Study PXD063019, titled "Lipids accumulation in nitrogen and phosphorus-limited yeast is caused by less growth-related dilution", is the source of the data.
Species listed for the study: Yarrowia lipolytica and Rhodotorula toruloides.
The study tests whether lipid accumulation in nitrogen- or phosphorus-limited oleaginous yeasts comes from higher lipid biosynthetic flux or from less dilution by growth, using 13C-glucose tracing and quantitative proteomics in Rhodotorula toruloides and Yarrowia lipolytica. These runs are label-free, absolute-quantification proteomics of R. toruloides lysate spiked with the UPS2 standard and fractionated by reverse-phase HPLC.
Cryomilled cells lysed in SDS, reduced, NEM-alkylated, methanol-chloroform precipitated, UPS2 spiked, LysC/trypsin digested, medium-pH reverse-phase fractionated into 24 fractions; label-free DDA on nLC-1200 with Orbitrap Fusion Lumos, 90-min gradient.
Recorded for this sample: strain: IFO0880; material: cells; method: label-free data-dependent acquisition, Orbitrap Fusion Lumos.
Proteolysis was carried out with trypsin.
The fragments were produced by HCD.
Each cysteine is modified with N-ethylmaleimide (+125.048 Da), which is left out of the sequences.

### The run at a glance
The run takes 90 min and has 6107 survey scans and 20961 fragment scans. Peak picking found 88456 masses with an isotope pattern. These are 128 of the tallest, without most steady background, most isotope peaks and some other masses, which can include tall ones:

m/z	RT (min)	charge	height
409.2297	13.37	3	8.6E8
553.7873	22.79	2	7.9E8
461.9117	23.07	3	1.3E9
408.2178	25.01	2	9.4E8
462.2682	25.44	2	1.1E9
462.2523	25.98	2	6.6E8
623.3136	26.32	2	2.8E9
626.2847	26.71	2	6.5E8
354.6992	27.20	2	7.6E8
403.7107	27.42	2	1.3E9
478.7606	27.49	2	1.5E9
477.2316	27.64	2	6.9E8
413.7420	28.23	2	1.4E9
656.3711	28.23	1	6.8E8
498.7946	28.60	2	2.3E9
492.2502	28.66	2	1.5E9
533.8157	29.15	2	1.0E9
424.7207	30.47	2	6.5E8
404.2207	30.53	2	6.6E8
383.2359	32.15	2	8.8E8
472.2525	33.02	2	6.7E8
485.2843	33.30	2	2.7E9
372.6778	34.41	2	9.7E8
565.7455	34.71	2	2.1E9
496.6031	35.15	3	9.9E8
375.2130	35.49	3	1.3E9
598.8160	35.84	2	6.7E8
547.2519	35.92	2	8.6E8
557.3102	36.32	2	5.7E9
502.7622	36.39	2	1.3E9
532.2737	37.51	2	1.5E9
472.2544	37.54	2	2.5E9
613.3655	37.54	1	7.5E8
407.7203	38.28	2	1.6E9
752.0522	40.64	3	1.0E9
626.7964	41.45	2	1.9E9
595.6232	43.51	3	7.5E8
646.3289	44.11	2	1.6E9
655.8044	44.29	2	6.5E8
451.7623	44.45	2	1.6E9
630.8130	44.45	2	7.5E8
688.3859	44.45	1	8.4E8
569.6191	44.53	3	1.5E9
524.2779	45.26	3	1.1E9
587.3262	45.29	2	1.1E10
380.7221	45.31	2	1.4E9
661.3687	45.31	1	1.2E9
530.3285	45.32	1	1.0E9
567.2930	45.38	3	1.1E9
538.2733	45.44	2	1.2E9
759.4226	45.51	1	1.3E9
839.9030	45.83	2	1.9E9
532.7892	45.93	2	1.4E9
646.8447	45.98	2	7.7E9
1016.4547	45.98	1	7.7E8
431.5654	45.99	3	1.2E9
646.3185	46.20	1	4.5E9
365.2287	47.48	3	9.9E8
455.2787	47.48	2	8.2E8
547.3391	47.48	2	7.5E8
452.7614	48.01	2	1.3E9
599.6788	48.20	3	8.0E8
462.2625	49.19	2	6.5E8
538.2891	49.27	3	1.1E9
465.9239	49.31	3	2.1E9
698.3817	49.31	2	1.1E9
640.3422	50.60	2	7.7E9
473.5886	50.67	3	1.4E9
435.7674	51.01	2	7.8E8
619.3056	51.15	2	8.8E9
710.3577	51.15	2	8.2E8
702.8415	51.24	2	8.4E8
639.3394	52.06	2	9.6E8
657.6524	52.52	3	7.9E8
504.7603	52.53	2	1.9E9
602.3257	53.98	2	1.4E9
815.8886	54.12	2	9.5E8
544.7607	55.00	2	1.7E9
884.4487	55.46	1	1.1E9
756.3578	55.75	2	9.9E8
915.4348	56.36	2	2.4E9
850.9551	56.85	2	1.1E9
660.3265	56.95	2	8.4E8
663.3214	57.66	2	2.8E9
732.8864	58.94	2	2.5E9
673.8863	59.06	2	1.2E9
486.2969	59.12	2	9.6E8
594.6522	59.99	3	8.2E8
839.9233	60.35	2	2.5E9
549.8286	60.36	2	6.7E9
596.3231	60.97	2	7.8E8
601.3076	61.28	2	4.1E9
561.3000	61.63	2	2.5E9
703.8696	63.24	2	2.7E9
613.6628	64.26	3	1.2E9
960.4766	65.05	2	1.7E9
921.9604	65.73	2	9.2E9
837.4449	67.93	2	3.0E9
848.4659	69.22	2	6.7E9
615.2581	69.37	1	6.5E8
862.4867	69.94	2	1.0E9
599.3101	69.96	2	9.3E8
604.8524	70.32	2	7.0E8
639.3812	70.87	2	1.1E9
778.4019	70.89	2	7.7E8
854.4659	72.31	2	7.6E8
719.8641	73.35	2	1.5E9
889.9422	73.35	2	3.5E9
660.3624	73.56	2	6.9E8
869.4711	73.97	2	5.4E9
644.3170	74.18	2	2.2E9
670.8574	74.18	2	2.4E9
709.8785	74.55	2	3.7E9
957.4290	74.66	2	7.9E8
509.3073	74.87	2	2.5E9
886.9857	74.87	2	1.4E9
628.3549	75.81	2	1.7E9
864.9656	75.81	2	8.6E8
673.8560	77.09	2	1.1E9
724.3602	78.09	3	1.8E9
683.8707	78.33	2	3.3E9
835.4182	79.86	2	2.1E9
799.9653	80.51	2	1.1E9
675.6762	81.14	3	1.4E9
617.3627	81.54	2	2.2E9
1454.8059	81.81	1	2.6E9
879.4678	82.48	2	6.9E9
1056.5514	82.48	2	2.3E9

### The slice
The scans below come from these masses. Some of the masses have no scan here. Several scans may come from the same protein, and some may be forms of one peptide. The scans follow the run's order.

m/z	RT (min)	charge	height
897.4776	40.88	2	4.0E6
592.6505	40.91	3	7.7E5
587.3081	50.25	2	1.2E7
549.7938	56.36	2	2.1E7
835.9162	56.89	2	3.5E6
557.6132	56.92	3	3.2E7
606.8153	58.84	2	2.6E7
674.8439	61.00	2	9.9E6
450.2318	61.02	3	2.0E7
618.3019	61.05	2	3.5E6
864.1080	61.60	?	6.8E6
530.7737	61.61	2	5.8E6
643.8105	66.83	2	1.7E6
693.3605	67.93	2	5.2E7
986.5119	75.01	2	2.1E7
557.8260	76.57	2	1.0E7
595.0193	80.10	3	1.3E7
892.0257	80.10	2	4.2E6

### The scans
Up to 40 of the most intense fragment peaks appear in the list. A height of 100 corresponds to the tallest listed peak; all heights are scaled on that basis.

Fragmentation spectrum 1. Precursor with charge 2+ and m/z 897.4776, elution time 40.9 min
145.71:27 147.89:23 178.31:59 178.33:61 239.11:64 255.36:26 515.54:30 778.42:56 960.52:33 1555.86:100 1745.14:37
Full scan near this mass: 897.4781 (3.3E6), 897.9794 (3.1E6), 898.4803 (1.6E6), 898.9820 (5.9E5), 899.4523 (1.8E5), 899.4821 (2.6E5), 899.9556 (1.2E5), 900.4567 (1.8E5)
Top hit: THPAATAAIASSAQLAANK
Reliability: tentative
Runners-up: none close
Fragment annotation:
* 1555.86 = y17
* 239.11 = b2
* 778.42 = y17(2+)
* 960.52 = y10

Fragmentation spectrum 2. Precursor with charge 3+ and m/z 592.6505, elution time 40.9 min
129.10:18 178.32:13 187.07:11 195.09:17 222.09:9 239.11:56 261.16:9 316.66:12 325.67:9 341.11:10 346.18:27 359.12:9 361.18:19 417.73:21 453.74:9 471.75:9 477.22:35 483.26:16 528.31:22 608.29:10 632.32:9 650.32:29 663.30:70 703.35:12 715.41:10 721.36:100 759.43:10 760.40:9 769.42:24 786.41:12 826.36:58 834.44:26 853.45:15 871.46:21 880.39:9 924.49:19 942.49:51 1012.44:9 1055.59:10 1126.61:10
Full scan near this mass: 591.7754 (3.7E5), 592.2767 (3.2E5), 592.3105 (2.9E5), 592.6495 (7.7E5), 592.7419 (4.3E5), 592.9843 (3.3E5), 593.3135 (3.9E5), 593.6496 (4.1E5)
Top hit: THPAATAAIASS(-18.01)AQLAANK
Reliability: speculative
Runners-up: THPAATAAIAS(-18.01)SAQLAANK [speculative]
Fragment annotation (best match):
* 721.36 = b8
* 239.11 = b2
* 942.49 = y10
* 650.32 = b7
* 834.44 = b9
* 769.42 = y17(2+)
* 417.73 = b9(2+)
* 871.46 = y9
* 924.49 = y10-H2O
* 361.18 = b8(2+)
* 129.10 = y1-H2O
* 483.26 = int PAATAA
* 853.45 = y9-H2O
* 316.66 = b7-H2O(2+)
* 703.35 = b8-H2O
* 1055.59 = y11
* 1126.61 = y12
* 715.41 = y7
* 632.32 = b7-H2O
* 325.67 = b7(2+)
* 471.75 = y10(2+)
* 261.16 = y2

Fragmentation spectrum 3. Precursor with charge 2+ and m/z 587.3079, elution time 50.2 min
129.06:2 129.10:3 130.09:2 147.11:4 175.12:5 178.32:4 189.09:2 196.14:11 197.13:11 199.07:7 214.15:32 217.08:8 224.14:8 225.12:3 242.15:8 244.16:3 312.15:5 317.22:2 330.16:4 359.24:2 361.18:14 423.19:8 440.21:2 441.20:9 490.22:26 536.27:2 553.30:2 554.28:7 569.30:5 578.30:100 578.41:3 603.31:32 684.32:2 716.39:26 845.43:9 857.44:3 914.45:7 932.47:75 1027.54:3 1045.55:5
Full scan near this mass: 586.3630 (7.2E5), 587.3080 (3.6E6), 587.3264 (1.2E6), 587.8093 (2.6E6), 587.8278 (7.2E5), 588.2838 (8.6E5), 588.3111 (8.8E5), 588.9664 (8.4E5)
Top hit: QISELLEGER
Reliability: firm
Runners-up: none close
Fragment annotation:
* 578.30 = parent-H2O(2+)
* 932.47 = y8
* 214.15 = a2
* 603.31 = y5
* 716.39 = y6
* 490.22 = y4
* 361.18 = y3
* 845.43 = y7
* 441.20 = b4-NH3
* 242.15 = b2
* 217.08 = int SE
* 224.14 = b2-H2O
* 199.07 = int SE-H2O
* 914.45 = y8-H2O
* 554.28 = b5-NH3
* 175.12 = y1
* 1045.55 = y9
* 312.15 = b3-NH3
* 330.16 = int ISE
* 1027.54 = y9-H2O
* 225.12 = b2-NH3
* 440.21 = b4-H2O
* 553.30 = b5-H2O
* 189.09 = int SE-CO

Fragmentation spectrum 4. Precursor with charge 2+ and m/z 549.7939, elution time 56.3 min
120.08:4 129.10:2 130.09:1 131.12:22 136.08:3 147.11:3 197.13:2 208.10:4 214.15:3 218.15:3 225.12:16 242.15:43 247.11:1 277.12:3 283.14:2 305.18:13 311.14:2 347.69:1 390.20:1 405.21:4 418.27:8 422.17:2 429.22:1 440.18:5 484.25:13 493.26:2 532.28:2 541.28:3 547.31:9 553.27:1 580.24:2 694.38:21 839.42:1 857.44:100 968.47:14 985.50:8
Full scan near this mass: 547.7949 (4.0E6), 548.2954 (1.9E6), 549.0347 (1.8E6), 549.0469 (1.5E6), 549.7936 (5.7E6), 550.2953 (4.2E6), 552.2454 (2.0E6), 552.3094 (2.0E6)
Top hit: LQYFEISAK
Reliability: firm
Runners-up: none close
Fragment annotation:
* 857.44 = y7
* 242.15 = b2
* 694.38 = y6
* 225.12 = b2-NH3
* 968.47 = y8-NH3
* 484.25 = y8-H2O(2+)
* 305.18 = y3
* 547.31 = y5
* 418.27 = y4
* 985.50 = y8
* 440.18 = int YFE
* 405.21 = b3
* 120.08 = imm F
* 136.08 = imm Y
* 541.28 = parent-NH3(2+)
* 147.11 = y1
* 277.12 = int FE
* 214.15 = a2
* 218.15 = y2
* 311.14 = int YF
* 283.14 = int YF-CO
* 129.10 = y1-H2O
* 422.17 = int YFE-H2O
* 493.26 = y8(2+)
* 553.27 = int YFEI
* 347.69 = y6(2+)
* 130.09 = y1-NH3
* 429.22 = y7(2+)
* 390.20 = int FEI

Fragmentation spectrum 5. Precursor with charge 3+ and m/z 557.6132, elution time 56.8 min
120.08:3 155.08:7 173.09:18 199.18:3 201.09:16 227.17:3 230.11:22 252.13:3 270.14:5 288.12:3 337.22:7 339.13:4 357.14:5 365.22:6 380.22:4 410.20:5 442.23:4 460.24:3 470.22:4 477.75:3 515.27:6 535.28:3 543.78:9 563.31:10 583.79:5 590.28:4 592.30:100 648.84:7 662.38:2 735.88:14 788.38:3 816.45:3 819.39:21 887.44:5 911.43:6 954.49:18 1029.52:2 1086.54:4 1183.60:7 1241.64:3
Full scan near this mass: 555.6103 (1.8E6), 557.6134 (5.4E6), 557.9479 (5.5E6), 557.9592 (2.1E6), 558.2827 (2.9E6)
Top hit: AESSLPGPLPHFAHPN
Reliability: firm
Runners-up: none close
Fragment annotation:
* 592.30 = y11(2+)
* 230.11 = y2
* 819.39 = y7
* 173.09 = a2
* 201.09 = b2
* 735.88 = y14(2+)
* 543.78 = b11(2+)
* 1183.60 = y11
* 155.08 = int PG
* 648.84 = y12(2+)
* 515.27 = y9(2+)
* 365.22 = int LPGP
* 357.14 = b4-H2O
* 410.20 = y7(2+)
* 583.79 = y11-NH3(2+)
* 470.22 = b5-H2O
* 590.28 = int PHFAH
* 288.12 = b3
* 120.08 = imm F
* 252.13 = int PGP
* 1029.52 = y9

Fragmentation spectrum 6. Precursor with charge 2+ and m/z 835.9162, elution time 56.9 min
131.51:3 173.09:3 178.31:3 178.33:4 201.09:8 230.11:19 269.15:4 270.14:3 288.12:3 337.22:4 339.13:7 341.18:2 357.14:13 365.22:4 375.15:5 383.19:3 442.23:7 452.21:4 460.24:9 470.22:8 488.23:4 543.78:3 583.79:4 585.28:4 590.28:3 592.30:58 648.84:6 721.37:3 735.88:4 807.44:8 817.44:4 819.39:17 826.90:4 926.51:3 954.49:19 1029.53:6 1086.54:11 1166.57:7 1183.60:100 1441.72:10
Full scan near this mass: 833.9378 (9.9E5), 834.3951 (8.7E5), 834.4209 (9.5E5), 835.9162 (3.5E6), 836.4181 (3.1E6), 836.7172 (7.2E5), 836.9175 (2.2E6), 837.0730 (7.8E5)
The same neutral mass as scan 5, in a different charge state and at about the same time. The peaks in common include scan 5's b11(2+), y2, y7, y9, y11, y11(2+), y12(2+) and y14(2+).
Top hit: AESSLPGPLPHFAHPN
Reliability: firm
Runners-up: none close
Fragment annotation:
* 1183.60 = y11
* 592.30 = y11(2+)
* 230.11 = y2
* 819.39 = y7
* 357.14 = b4-H2O
* 1086.54 = b11
* 1441.72 = b14
* 460.24 = a5
* 201.09 = b2
* 470.22 = b5-H2O
* 1166.57 = y11-NH3
* 1029.53 = y9
* 648.84 = y12(2+)
* 375.15 = b4
* 488.23 = b5
* 365.22 = int LPGP
* 583.79 = y11-NH3(2+)
* 826.90 = parent-H2O(2+)
* 585.28 = b6
* 735.88 = y14(2+)
* 721.37 = b14(2+)
* 288.12 = b3
* 543.78 = b11(2+)
* 173.09 = a2
* 590.28 = int PHFAH

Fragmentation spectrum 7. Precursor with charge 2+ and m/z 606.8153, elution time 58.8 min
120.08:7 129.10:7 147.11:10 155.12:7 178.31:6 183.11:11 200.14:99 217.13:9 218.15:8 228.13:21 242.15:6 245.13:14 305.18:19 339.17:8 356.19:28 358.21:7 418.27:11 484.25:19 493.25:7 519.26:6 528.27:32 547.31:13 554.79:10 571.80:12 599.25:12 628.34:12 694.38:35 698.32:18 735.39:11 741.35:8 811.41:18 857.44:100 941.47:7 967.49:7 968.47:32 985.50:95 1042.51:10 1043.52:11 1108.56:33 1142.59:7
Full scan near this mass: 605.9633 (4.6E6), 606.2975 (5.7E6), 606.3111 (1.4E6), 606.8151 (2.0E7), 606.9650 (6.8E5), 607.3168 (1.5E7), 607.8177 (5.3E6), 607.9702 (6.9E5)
Against scan 4, this peptide measures about 114.04 Da heavier. The peaks in common include scan 4's y2, y3, y4, y5, y6, y7, y8 and y8(2+). Shifted by that mass: scan 4's b2 to 356.19 (b3 here), b3 to 519.26 (b4 here).
Top hit: NLQYFEISAK
Reliability: firm
Runners-up: none close
Fragment annotation:
* 857.44 = y7
* 200.14 = a2
* 985.50 = y8
* 694.38 = y6
* 968.47 = y8-NH3
* 356.19 = b3
* 228.13 = b2
* 305.18 = y3
* 484.25 = y8-H2O(2+)
* 547.31 = y5
* 418.27 = y4
* 147.11 = y1
* 339.17 = b3-NH3
* 218.15 = y2
* 129.10 = y1-H2O
* 493.25 = y8(2+)
* 120.08 = imm F
* 967.49 = y8-H2O
* 242.15 = int LQ
* 519.26 = b4

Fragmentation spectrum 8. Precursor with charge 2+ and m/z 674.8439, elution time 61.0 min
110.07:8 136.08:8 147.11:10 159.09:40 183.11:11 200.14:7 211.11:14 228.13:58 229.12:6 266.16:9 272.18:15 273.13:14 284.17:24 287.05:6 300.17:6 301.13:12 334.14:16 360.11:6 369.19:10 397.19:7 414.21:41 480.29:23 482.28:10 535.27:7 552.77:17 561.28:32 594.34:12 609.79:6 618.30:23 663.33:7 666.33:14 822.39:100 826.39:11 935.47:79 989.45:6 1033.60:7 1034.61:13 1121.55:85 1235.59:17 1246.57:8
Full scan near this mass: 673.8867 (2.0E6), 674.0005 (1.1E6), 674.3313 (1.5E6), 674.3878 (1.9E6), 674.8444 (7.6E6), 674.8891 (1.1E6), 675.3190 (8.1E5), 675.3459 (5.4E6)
Top hit: INWICNPVHK
Reliability: firm
Runners-up: none close
Fragment annotation:
* 822.39 = y6
* 1121.55 = y8
* 935.47 = y7
* 228.13 = b2
* 414.21 = b3
* 159.09 = imm W
* 561.28 = y8(2+)
* 284.17 = y2
* 618.30 = y9(2+)
* 480.29 = y4
* 1235.59 = y9
* 552.77 = y8-NH3(2+)
* 272.18 = int WI-CO
* 211.11 = b2-NH3
* 273.13 = int NW-CO
* 666.33 = parent-NH3(2+)
* 301.13 = int NW
* 594.34 = y5
* 147.11 = y1
* 266.16 = y2-H2O
* 110.07 = imm H
* 200.14 = a2
* 397.19 = b3-NH3
* 609.79 = y9-NH3(2+)
* 300.17 = int WI

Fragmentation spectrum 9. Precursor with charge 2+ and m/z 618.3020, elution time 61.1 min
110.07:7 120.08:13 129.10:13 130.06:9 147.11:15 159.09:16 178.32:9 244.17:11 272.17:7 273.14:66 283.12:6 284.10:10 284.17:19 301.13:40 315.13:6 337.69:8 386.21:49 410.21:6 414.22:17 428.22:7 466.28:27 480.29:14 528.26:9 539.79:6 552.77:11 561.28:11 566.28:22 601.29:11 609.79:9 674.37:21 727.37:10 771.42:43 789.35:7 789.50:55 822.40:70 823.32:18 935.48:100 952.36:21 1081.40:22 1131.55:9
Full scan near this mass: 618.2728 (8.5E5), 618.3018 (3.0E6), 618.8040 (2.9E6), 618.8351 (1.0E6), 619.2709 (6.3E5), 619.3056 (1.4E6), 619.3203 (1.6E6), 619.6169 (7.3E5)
Against scan 8, this peptide measures about 113.08 Da lighter. Recurring here: scan 8's y1, y2, y4, y6, y7 and y8(2+). Shifted by that mass: that scan's b3 to 301.13 (b2 here).
Top hit: NWICNPVHK
Reliability: firm
Runners-up: none close
Fragment annotation:
* 935.48 = y7
* 822.40 = y6
* 273.14 = a2
* 301.13 = b2
* 284.17 = y2
* 414.22 = b3
* 159.09 = imm W
* 147.11 = y1
* 480.29 = y4
* 129.10 = y1-H2O
* 552.77 = y8-NH3(2+)
* 561.28 = y8(2+)
* 284.10 = b2-NH3
* 609.79 = parent-NH3(2+)
* 110.07 = imm H
* 283.12 = b2-H2O

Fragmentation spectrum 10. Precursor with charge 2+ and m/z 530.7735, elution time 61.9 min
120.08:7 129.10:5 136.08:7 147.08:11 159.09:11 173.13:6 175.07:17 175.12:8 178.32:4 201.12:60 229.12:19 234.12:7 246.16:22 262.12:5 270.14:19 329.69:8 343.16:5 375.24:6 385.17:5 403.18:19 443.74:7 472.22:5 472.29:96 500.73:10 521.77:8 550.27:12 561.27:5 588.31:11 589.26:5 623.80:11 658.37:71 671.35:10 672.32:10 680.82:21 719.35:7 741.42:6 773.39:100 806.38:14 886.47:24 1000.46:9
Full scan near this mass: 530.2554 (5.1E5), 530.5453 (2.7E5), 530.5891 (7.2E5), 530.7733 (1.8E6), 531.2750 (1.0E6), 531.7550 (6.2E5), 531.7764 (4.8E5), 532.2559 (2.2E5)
Top hit: SSIDWPSLR
Reliability: firm
Runners-up: none close
Fragment annotation:
* 773.39 = y6
* 472.29 = y4
* 658.37 = y5
* 201.12 = int SI
* 886.47 = y7
* 229.12 = int ID
* 403.18 = b4
* 270.14 = b3-H2O
* 175.07 = b2
* 147.08 = a2
* 159.09 = imm W
* 521.77 = parent-H2O(2+)
* 175.12 = y1
* 329.69 = y5(2+)
* 443.74 = y7(2+)
* 173.13 = int SI-CO
* 375.24 = y3
* 589.26 = b5
* 561.27 = a5
* 385.17 = b4-H2O

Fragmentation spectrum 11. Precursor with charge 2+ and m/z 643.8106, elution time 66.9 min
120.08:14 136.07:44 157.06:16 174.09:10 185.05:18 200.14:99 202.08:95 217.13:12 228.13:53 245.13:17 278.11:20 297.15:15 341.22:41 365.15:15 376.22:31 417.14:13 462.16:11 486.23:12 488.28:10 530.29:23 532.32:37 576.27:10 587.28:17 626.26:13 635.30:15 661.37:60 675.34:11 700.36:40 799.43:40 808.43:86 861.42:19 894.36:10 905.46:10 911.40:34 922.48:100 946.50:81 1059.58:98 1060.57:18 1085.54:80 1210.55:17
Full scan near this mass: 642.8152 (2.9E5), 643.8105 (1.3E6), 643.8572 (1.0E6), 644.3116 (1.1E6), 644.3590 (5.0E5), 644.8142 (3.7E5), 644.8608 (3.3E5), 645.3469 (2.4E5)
Top hit: SNYNFERPFL
Reliability: firm
Runners-up: none close
Fragment annotation:
* 922.48 = y7
* 202.08 = b2
* 808.43 = y6
* 1085.54 = y8
* 661.37 = y5
* 136.07 = imm Y
* 532.32 = y4
* 911.40 = b7
* 376.22 = y3
* 278.11 = int NY
* 185.05 = b2-NH3
* 245.13 = int PF
* 635.30 = parent-NH3(2+)
* 365.15 = b3
* 120.08 = imm F
* 626.26 = b5
* 217.13 = int PF-CO
* 462.16 = b4-NH3
* 905.46 = y7-NH3
* 174.09 = a2

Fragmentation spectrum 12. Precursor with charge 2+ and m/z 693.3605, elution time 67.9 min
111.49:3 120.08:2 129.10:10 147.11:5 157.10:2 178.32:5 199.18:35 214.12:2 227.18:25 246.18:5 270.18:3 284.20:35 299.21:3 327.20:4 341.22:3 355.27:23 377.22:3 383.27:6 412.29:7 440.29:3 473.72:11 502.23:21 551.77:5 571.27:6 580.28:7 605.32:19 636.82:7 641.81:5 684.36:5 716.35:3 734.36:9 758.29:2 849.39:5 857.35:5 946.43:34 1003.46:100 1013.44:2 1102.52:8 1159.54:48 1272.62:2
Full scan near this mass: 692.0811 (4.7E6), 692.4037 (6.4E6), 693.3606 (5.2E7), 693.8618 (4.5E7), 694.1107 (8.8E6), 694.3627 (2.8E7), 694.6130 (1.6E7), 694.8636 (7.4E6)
Top hit: LLGVGPDEPMMVK
Reliability: firm
Runners-up: none close
Fragment annotation:
* 1003.46 = y9
* 1159.54 = y11
* 199.18 = a2
* 284.20 = b3
* 946.43 = y8
* 227.18 = b2
* 355.27 = a4
* 502.23 = y9(2+)
* 605.32 = y5
* 473.72 = y8(2+)
* 129.10 = y1-H2O
* 734.36 = y6
* 1102.52 = y10
* 580.28 = y11(2+)
* 412.29 = a5
* 636.82 = y12(2+)
* 383.27 = b4
* 571.27 = y11-H2O(2+)
* 147.11 = y1
* 551.77 = y10(2+)
* 684.36 = parent-H2O(2+)
* 246.18 = y2
* 849.39 = y7
* 327.20 = int LGVG
* 270.18 = int LGV
* 716.35 = y6-H2O
* 377.22 = y3
* 440.29 = b5
* 1272.62 = y12
* 157.10 = int GV
* 214.12 = int GVG

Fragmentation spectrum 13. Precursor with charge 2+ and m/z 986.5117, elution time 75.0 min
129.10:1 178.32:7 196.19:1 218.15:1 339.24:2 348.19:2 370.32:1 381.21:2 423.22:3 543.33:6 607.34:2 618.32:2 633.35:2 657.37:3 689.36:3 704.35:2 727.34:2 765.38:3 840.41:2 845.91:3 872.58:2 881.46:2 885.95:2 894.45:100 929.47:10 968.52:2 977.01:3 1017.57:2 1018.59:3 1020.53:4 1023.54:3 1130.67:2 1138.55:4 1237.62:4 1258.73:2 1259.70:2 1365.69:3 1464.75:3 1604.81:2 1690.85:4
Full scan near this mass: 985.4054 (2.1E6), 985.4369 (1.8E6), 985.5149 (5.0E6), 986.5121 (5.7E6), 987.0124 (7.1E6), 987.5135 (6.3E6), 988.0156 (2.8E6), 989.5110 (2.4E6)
Top hit: LAPPEVQVDAALMQQYAK
Reliability: firm
Runners-up: none close
Fragment annotation:
* 894.45 = y16(2+)
* 1690.85 = y15
* 1138.55 = y10
* 1020.53 = b10
* 1237.62 = y11
* 1365.69 = y12
* 1023.54 = y9
* 423.22 = int PPEV
* 845.91 = y15(2+)
* 1464.75 = y13
* 881.46 = y7
* 381.21 = y3
* 885.95 = y16-NH3(2+)
* 607.34 = b6
* 218.15 = y2
* 129.10 = y1-H2O

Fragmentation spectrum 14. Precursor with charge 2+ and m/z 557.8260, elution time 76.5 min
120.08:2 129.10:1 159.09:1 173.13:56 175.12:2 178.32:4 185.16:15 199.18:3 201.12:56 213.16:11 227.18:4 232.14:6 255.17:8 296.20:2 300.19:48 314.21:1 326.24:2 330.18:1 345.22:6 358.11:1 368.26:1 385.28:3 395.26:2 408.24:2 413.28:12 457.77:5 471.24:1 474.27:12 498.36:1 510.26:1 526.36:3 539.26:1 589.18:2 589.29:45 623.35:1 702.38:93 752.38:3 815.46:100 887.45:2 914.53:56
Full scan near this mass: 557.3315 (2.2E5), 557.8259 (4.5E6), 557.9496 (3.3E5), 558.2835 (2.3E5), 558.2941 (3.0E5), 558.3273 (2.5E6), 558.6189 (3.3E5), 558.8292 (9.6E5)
Top hit: SLVILDELGR
Reliability: speculative
Runners-up: SLVLLDELGR [speculative]; SLVIIDELGR [speculative]
Fragment annotation (best match):
* 815.46 = y7
* 702.38 = y6
* 201.12 = b2
* 173.13 = a2
* 914.53 = y8
* 300.19 = b3
* 589.29 = y5
* 185.16 = int LV-CO
* 474.27 = y4
* 413.28 = b4
* 213.16 = int LV
* 345.22 = y3
* 232.14 = y2
* 457.77 = y8(2+)
* 227.18 = int IL
* 526.36 = b5
* 385.28 = a4
* 199.18 = int IL-CO
* 395.26 = b4-H2O
* 175.12 = y1
* 326.24 = int LVI
* 408.24 = y7(2+)
* 498.36 = a5
* 471.24 = int ILDE

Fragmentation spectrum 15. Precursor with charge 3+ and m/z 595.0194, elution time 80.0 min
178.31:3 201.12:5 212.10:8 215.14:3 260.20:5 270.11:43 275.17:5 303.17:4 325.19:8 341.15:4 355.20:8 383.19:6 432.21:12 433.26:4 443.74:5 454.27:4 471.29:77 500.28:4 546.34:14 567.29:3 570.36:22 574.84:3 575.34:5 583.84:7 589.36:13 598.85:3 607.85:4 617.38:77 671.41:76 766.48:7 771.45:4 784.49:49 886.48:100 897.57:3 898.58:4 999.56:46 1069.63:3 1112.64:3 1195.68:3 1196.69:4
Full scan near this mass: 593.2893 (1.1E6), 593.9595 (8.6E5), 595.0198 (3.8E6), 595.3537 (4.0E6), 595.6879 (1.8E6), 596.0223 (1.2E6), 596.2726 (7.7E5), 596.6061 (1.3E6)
Top hit: RYILAPGDILTVPNLK
Reliability: firm
Runners-up: none close
Fragment annotation:
* 886.48 = b8
* 471.29 = y4
* 617.38 = b5
* 671.41 = y6
* 784.49 = y7
* 999.56 = b9
* 270.11 = int PGD
* 570.36 = y5
* 546.34 = b4
* 212.10 = int PN
* 325.19 = int PNL
* 583.84 = y11(2+)
* 766.48 = y7-H2O
* 383.19 = int PGDI
* 201.12 = int TV
* 443.74 = b8(2+)
* 260.20 = y2
* 575.34 = y11-H2O(2+) iso1
* 771.45 = b7
* 1196.69 = b11-H2O iso1
* 454.27 = y4-NH3
* 898.58 = y8 iso1
* 341.15 = int APGD
* 500.28 = b9(2+)
* 433.26 = b3
* 897.57 = y8
* 574.84 = y11-H2O(2+)
* 1069.63 = y10
* 1195.68 = b11-H2O
* 1112.64 = b10
* 215.14 = int LT

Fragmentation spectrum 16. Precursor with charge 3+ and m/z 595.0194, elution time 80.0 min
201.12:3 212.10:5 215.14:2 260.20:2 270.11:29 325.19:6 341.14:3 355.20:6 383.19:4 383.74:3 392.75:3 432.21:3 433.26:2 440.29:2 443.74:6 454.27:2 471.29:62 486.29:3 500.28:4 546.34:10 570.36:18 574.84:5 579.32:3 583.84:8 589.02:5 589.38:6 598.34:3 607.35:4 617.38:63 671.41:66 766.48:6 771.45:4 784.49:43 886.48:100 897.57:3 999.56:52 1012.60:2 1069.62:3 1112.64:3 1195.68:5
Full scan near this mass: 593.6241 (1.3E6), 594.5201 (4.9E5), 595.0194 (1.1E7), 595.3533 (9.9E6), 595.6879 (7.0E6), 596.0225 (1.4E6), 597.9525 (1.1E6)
Same precursor as scan 15 and at about the same time. Shared peaks include that scan's y2, y4, y5, y6, y7, y8, y10 and y11(2+).
Top hit: RYILAPGDILTVPNLK
Reliability: firm
Runners-up: none close
Fragment annotation:
* 886.48 = b8
* 671.41 = y6
* 617.38 = b5
* 471.29 = y4
* 999.56 = b9
* 784.49 = y7
* 270.11 = int PGD
* 570.36 = y5
* 546.34 = b4
* 583.84 = y11(2+)
* 589.38 = a5
* 443.74 = b8(2+)
* 325.19 = int PNL
* 766.48 = y7-H2O
* 212.10 = int PN
* 589.02 = parent-H2O(3+)
* 1195.68 = b11-H2O
* 574.84 = y11-H2O(2+)
* 383.19 = int PGDI
* 771.45 = b7
* 500.28 = b9(2+)
* 607.35 = b11(2+)
* 897.57 = y8
* 1069.62 = y10
* 598.34 = b11-H2O(2+)
* 341.14 = int APGD
* 1112.64 = b10
* 201.12 = int TV
* 392.75 = y7(2+)
* 383.74 = y7-H2O(2+)
* 433.26 = b3
* 454.27 = y4-NH3
* 260.20 = y2
* 215.14 = int LT
* 1012.60 = y9
* 440.29 = y8-H2O(2+)

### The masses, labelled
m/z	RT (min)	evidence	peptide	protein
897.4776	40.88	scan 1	THPAATAAIASSAQLAANK (uncertain)	Large ribosomal subunit protein bL21m (A0A0K3CNU6), if the peptide is right
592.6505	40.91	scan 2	THPAATAAIASS(-18.01)AQLAANK (only a guess)	Large ribosomal subunit protein bL21m (A0A0K3CNU6), if the peptide is right
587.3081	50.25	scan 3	QISELLEGER	MutS domain V-domain containing protein (A0A2T0A858)
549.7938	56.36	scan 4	LQYFEISAK	GTP-binding nuclear protein (A0A061AIQ2)
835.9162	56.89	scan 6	AESSLPGPLPHFAHPN	Large ribosomal subunit protein bL21m (A0A0K3CNU6)
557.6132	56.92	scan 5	AESSLPGPLPHFAHPN	Large ribosomal subunit protein bL21m (A0A0K3CNU6)
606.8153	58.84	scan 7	NLQYFEISAK	GTP-binding nuclear protein (A0A061AIQ2)
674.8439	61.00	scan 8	INWICNPVHK	Ribosomal protein L15 (A0A511K6U7)
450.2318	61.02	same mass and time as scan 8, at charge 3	INWICNPVHK	Ribosomal protein L15 (A0A511K6U7)
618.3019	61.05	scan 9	NWICNPVHK	Ribosomal protein L15 (A0A511K6U7)
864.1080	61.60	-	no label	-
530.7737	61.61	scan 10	SSIDWPSLR	Terpene cyclase/mutase family member (A0A061ALK5)
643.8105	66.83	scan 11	SNYNFERPFL	GTP-binding nuclear protein (A0A061AIQ2)
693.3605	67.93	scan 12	LLGVGPDEPMMVK	Terpene cyclase/mutase family member (A0A061ALK5)
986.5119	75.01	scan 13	LAPPEVQVDAALMQQYAK	GTP-binding nuclear protein (A0A061AIQ2)
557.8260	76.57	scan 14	SLVILDELGR (I or L uncertain)	MutS domain V-domain containing protein (A0A2T0A858)
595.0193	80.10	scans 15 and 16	RYILAPGDILTVPNLK	Large ribosomal subunit protein bL21m (A0A0K3CNU6)
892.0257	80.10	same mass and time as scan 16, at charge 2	RYILAPGDILTVPNLK	Large ribosomal subunit protein bL21m (A0A0K3CNU6)

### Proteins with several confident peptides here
- Scans 3 and 14: 2 peptides of MutS domain V-domain containing protein (AAT19DRAFT_14548, A0A2T0A858). These scans cover residues 339-348 and 900-909 of its 1025 residues.
- Scans 4, 7, 11 and 13: 4 peptides of GTP-binding nuclear protein (AAT19DRAFT_8534, A0A061AIQ2). These scans cover residues 143-162 and 182-199 of its 217 residues.
- Scans 5, 6, 15 and 16: 2 peptides of Large ribosomal subunit protein bL21m (FGENESH: predicted gene_16.161, A0A0K3CNU6). These scans cover residues 80-95 and 134-149 of its 283 residues. Scans 1 and 2 may belong here too.
- Scans 8 and 9: 2 peptides of Ribosomal protein L15 (Rt10032_c01g0088, A0A511K6U7). These scans cover residues 148-157 of its 201 residues.
- Scans 10 and 12: 2 peptides of Terpene cyclase/mutase family member (RHTO0S_01e17128g, A0A061ALK5). These scans cover residues 184-196 and 290-298 of its 745 residues.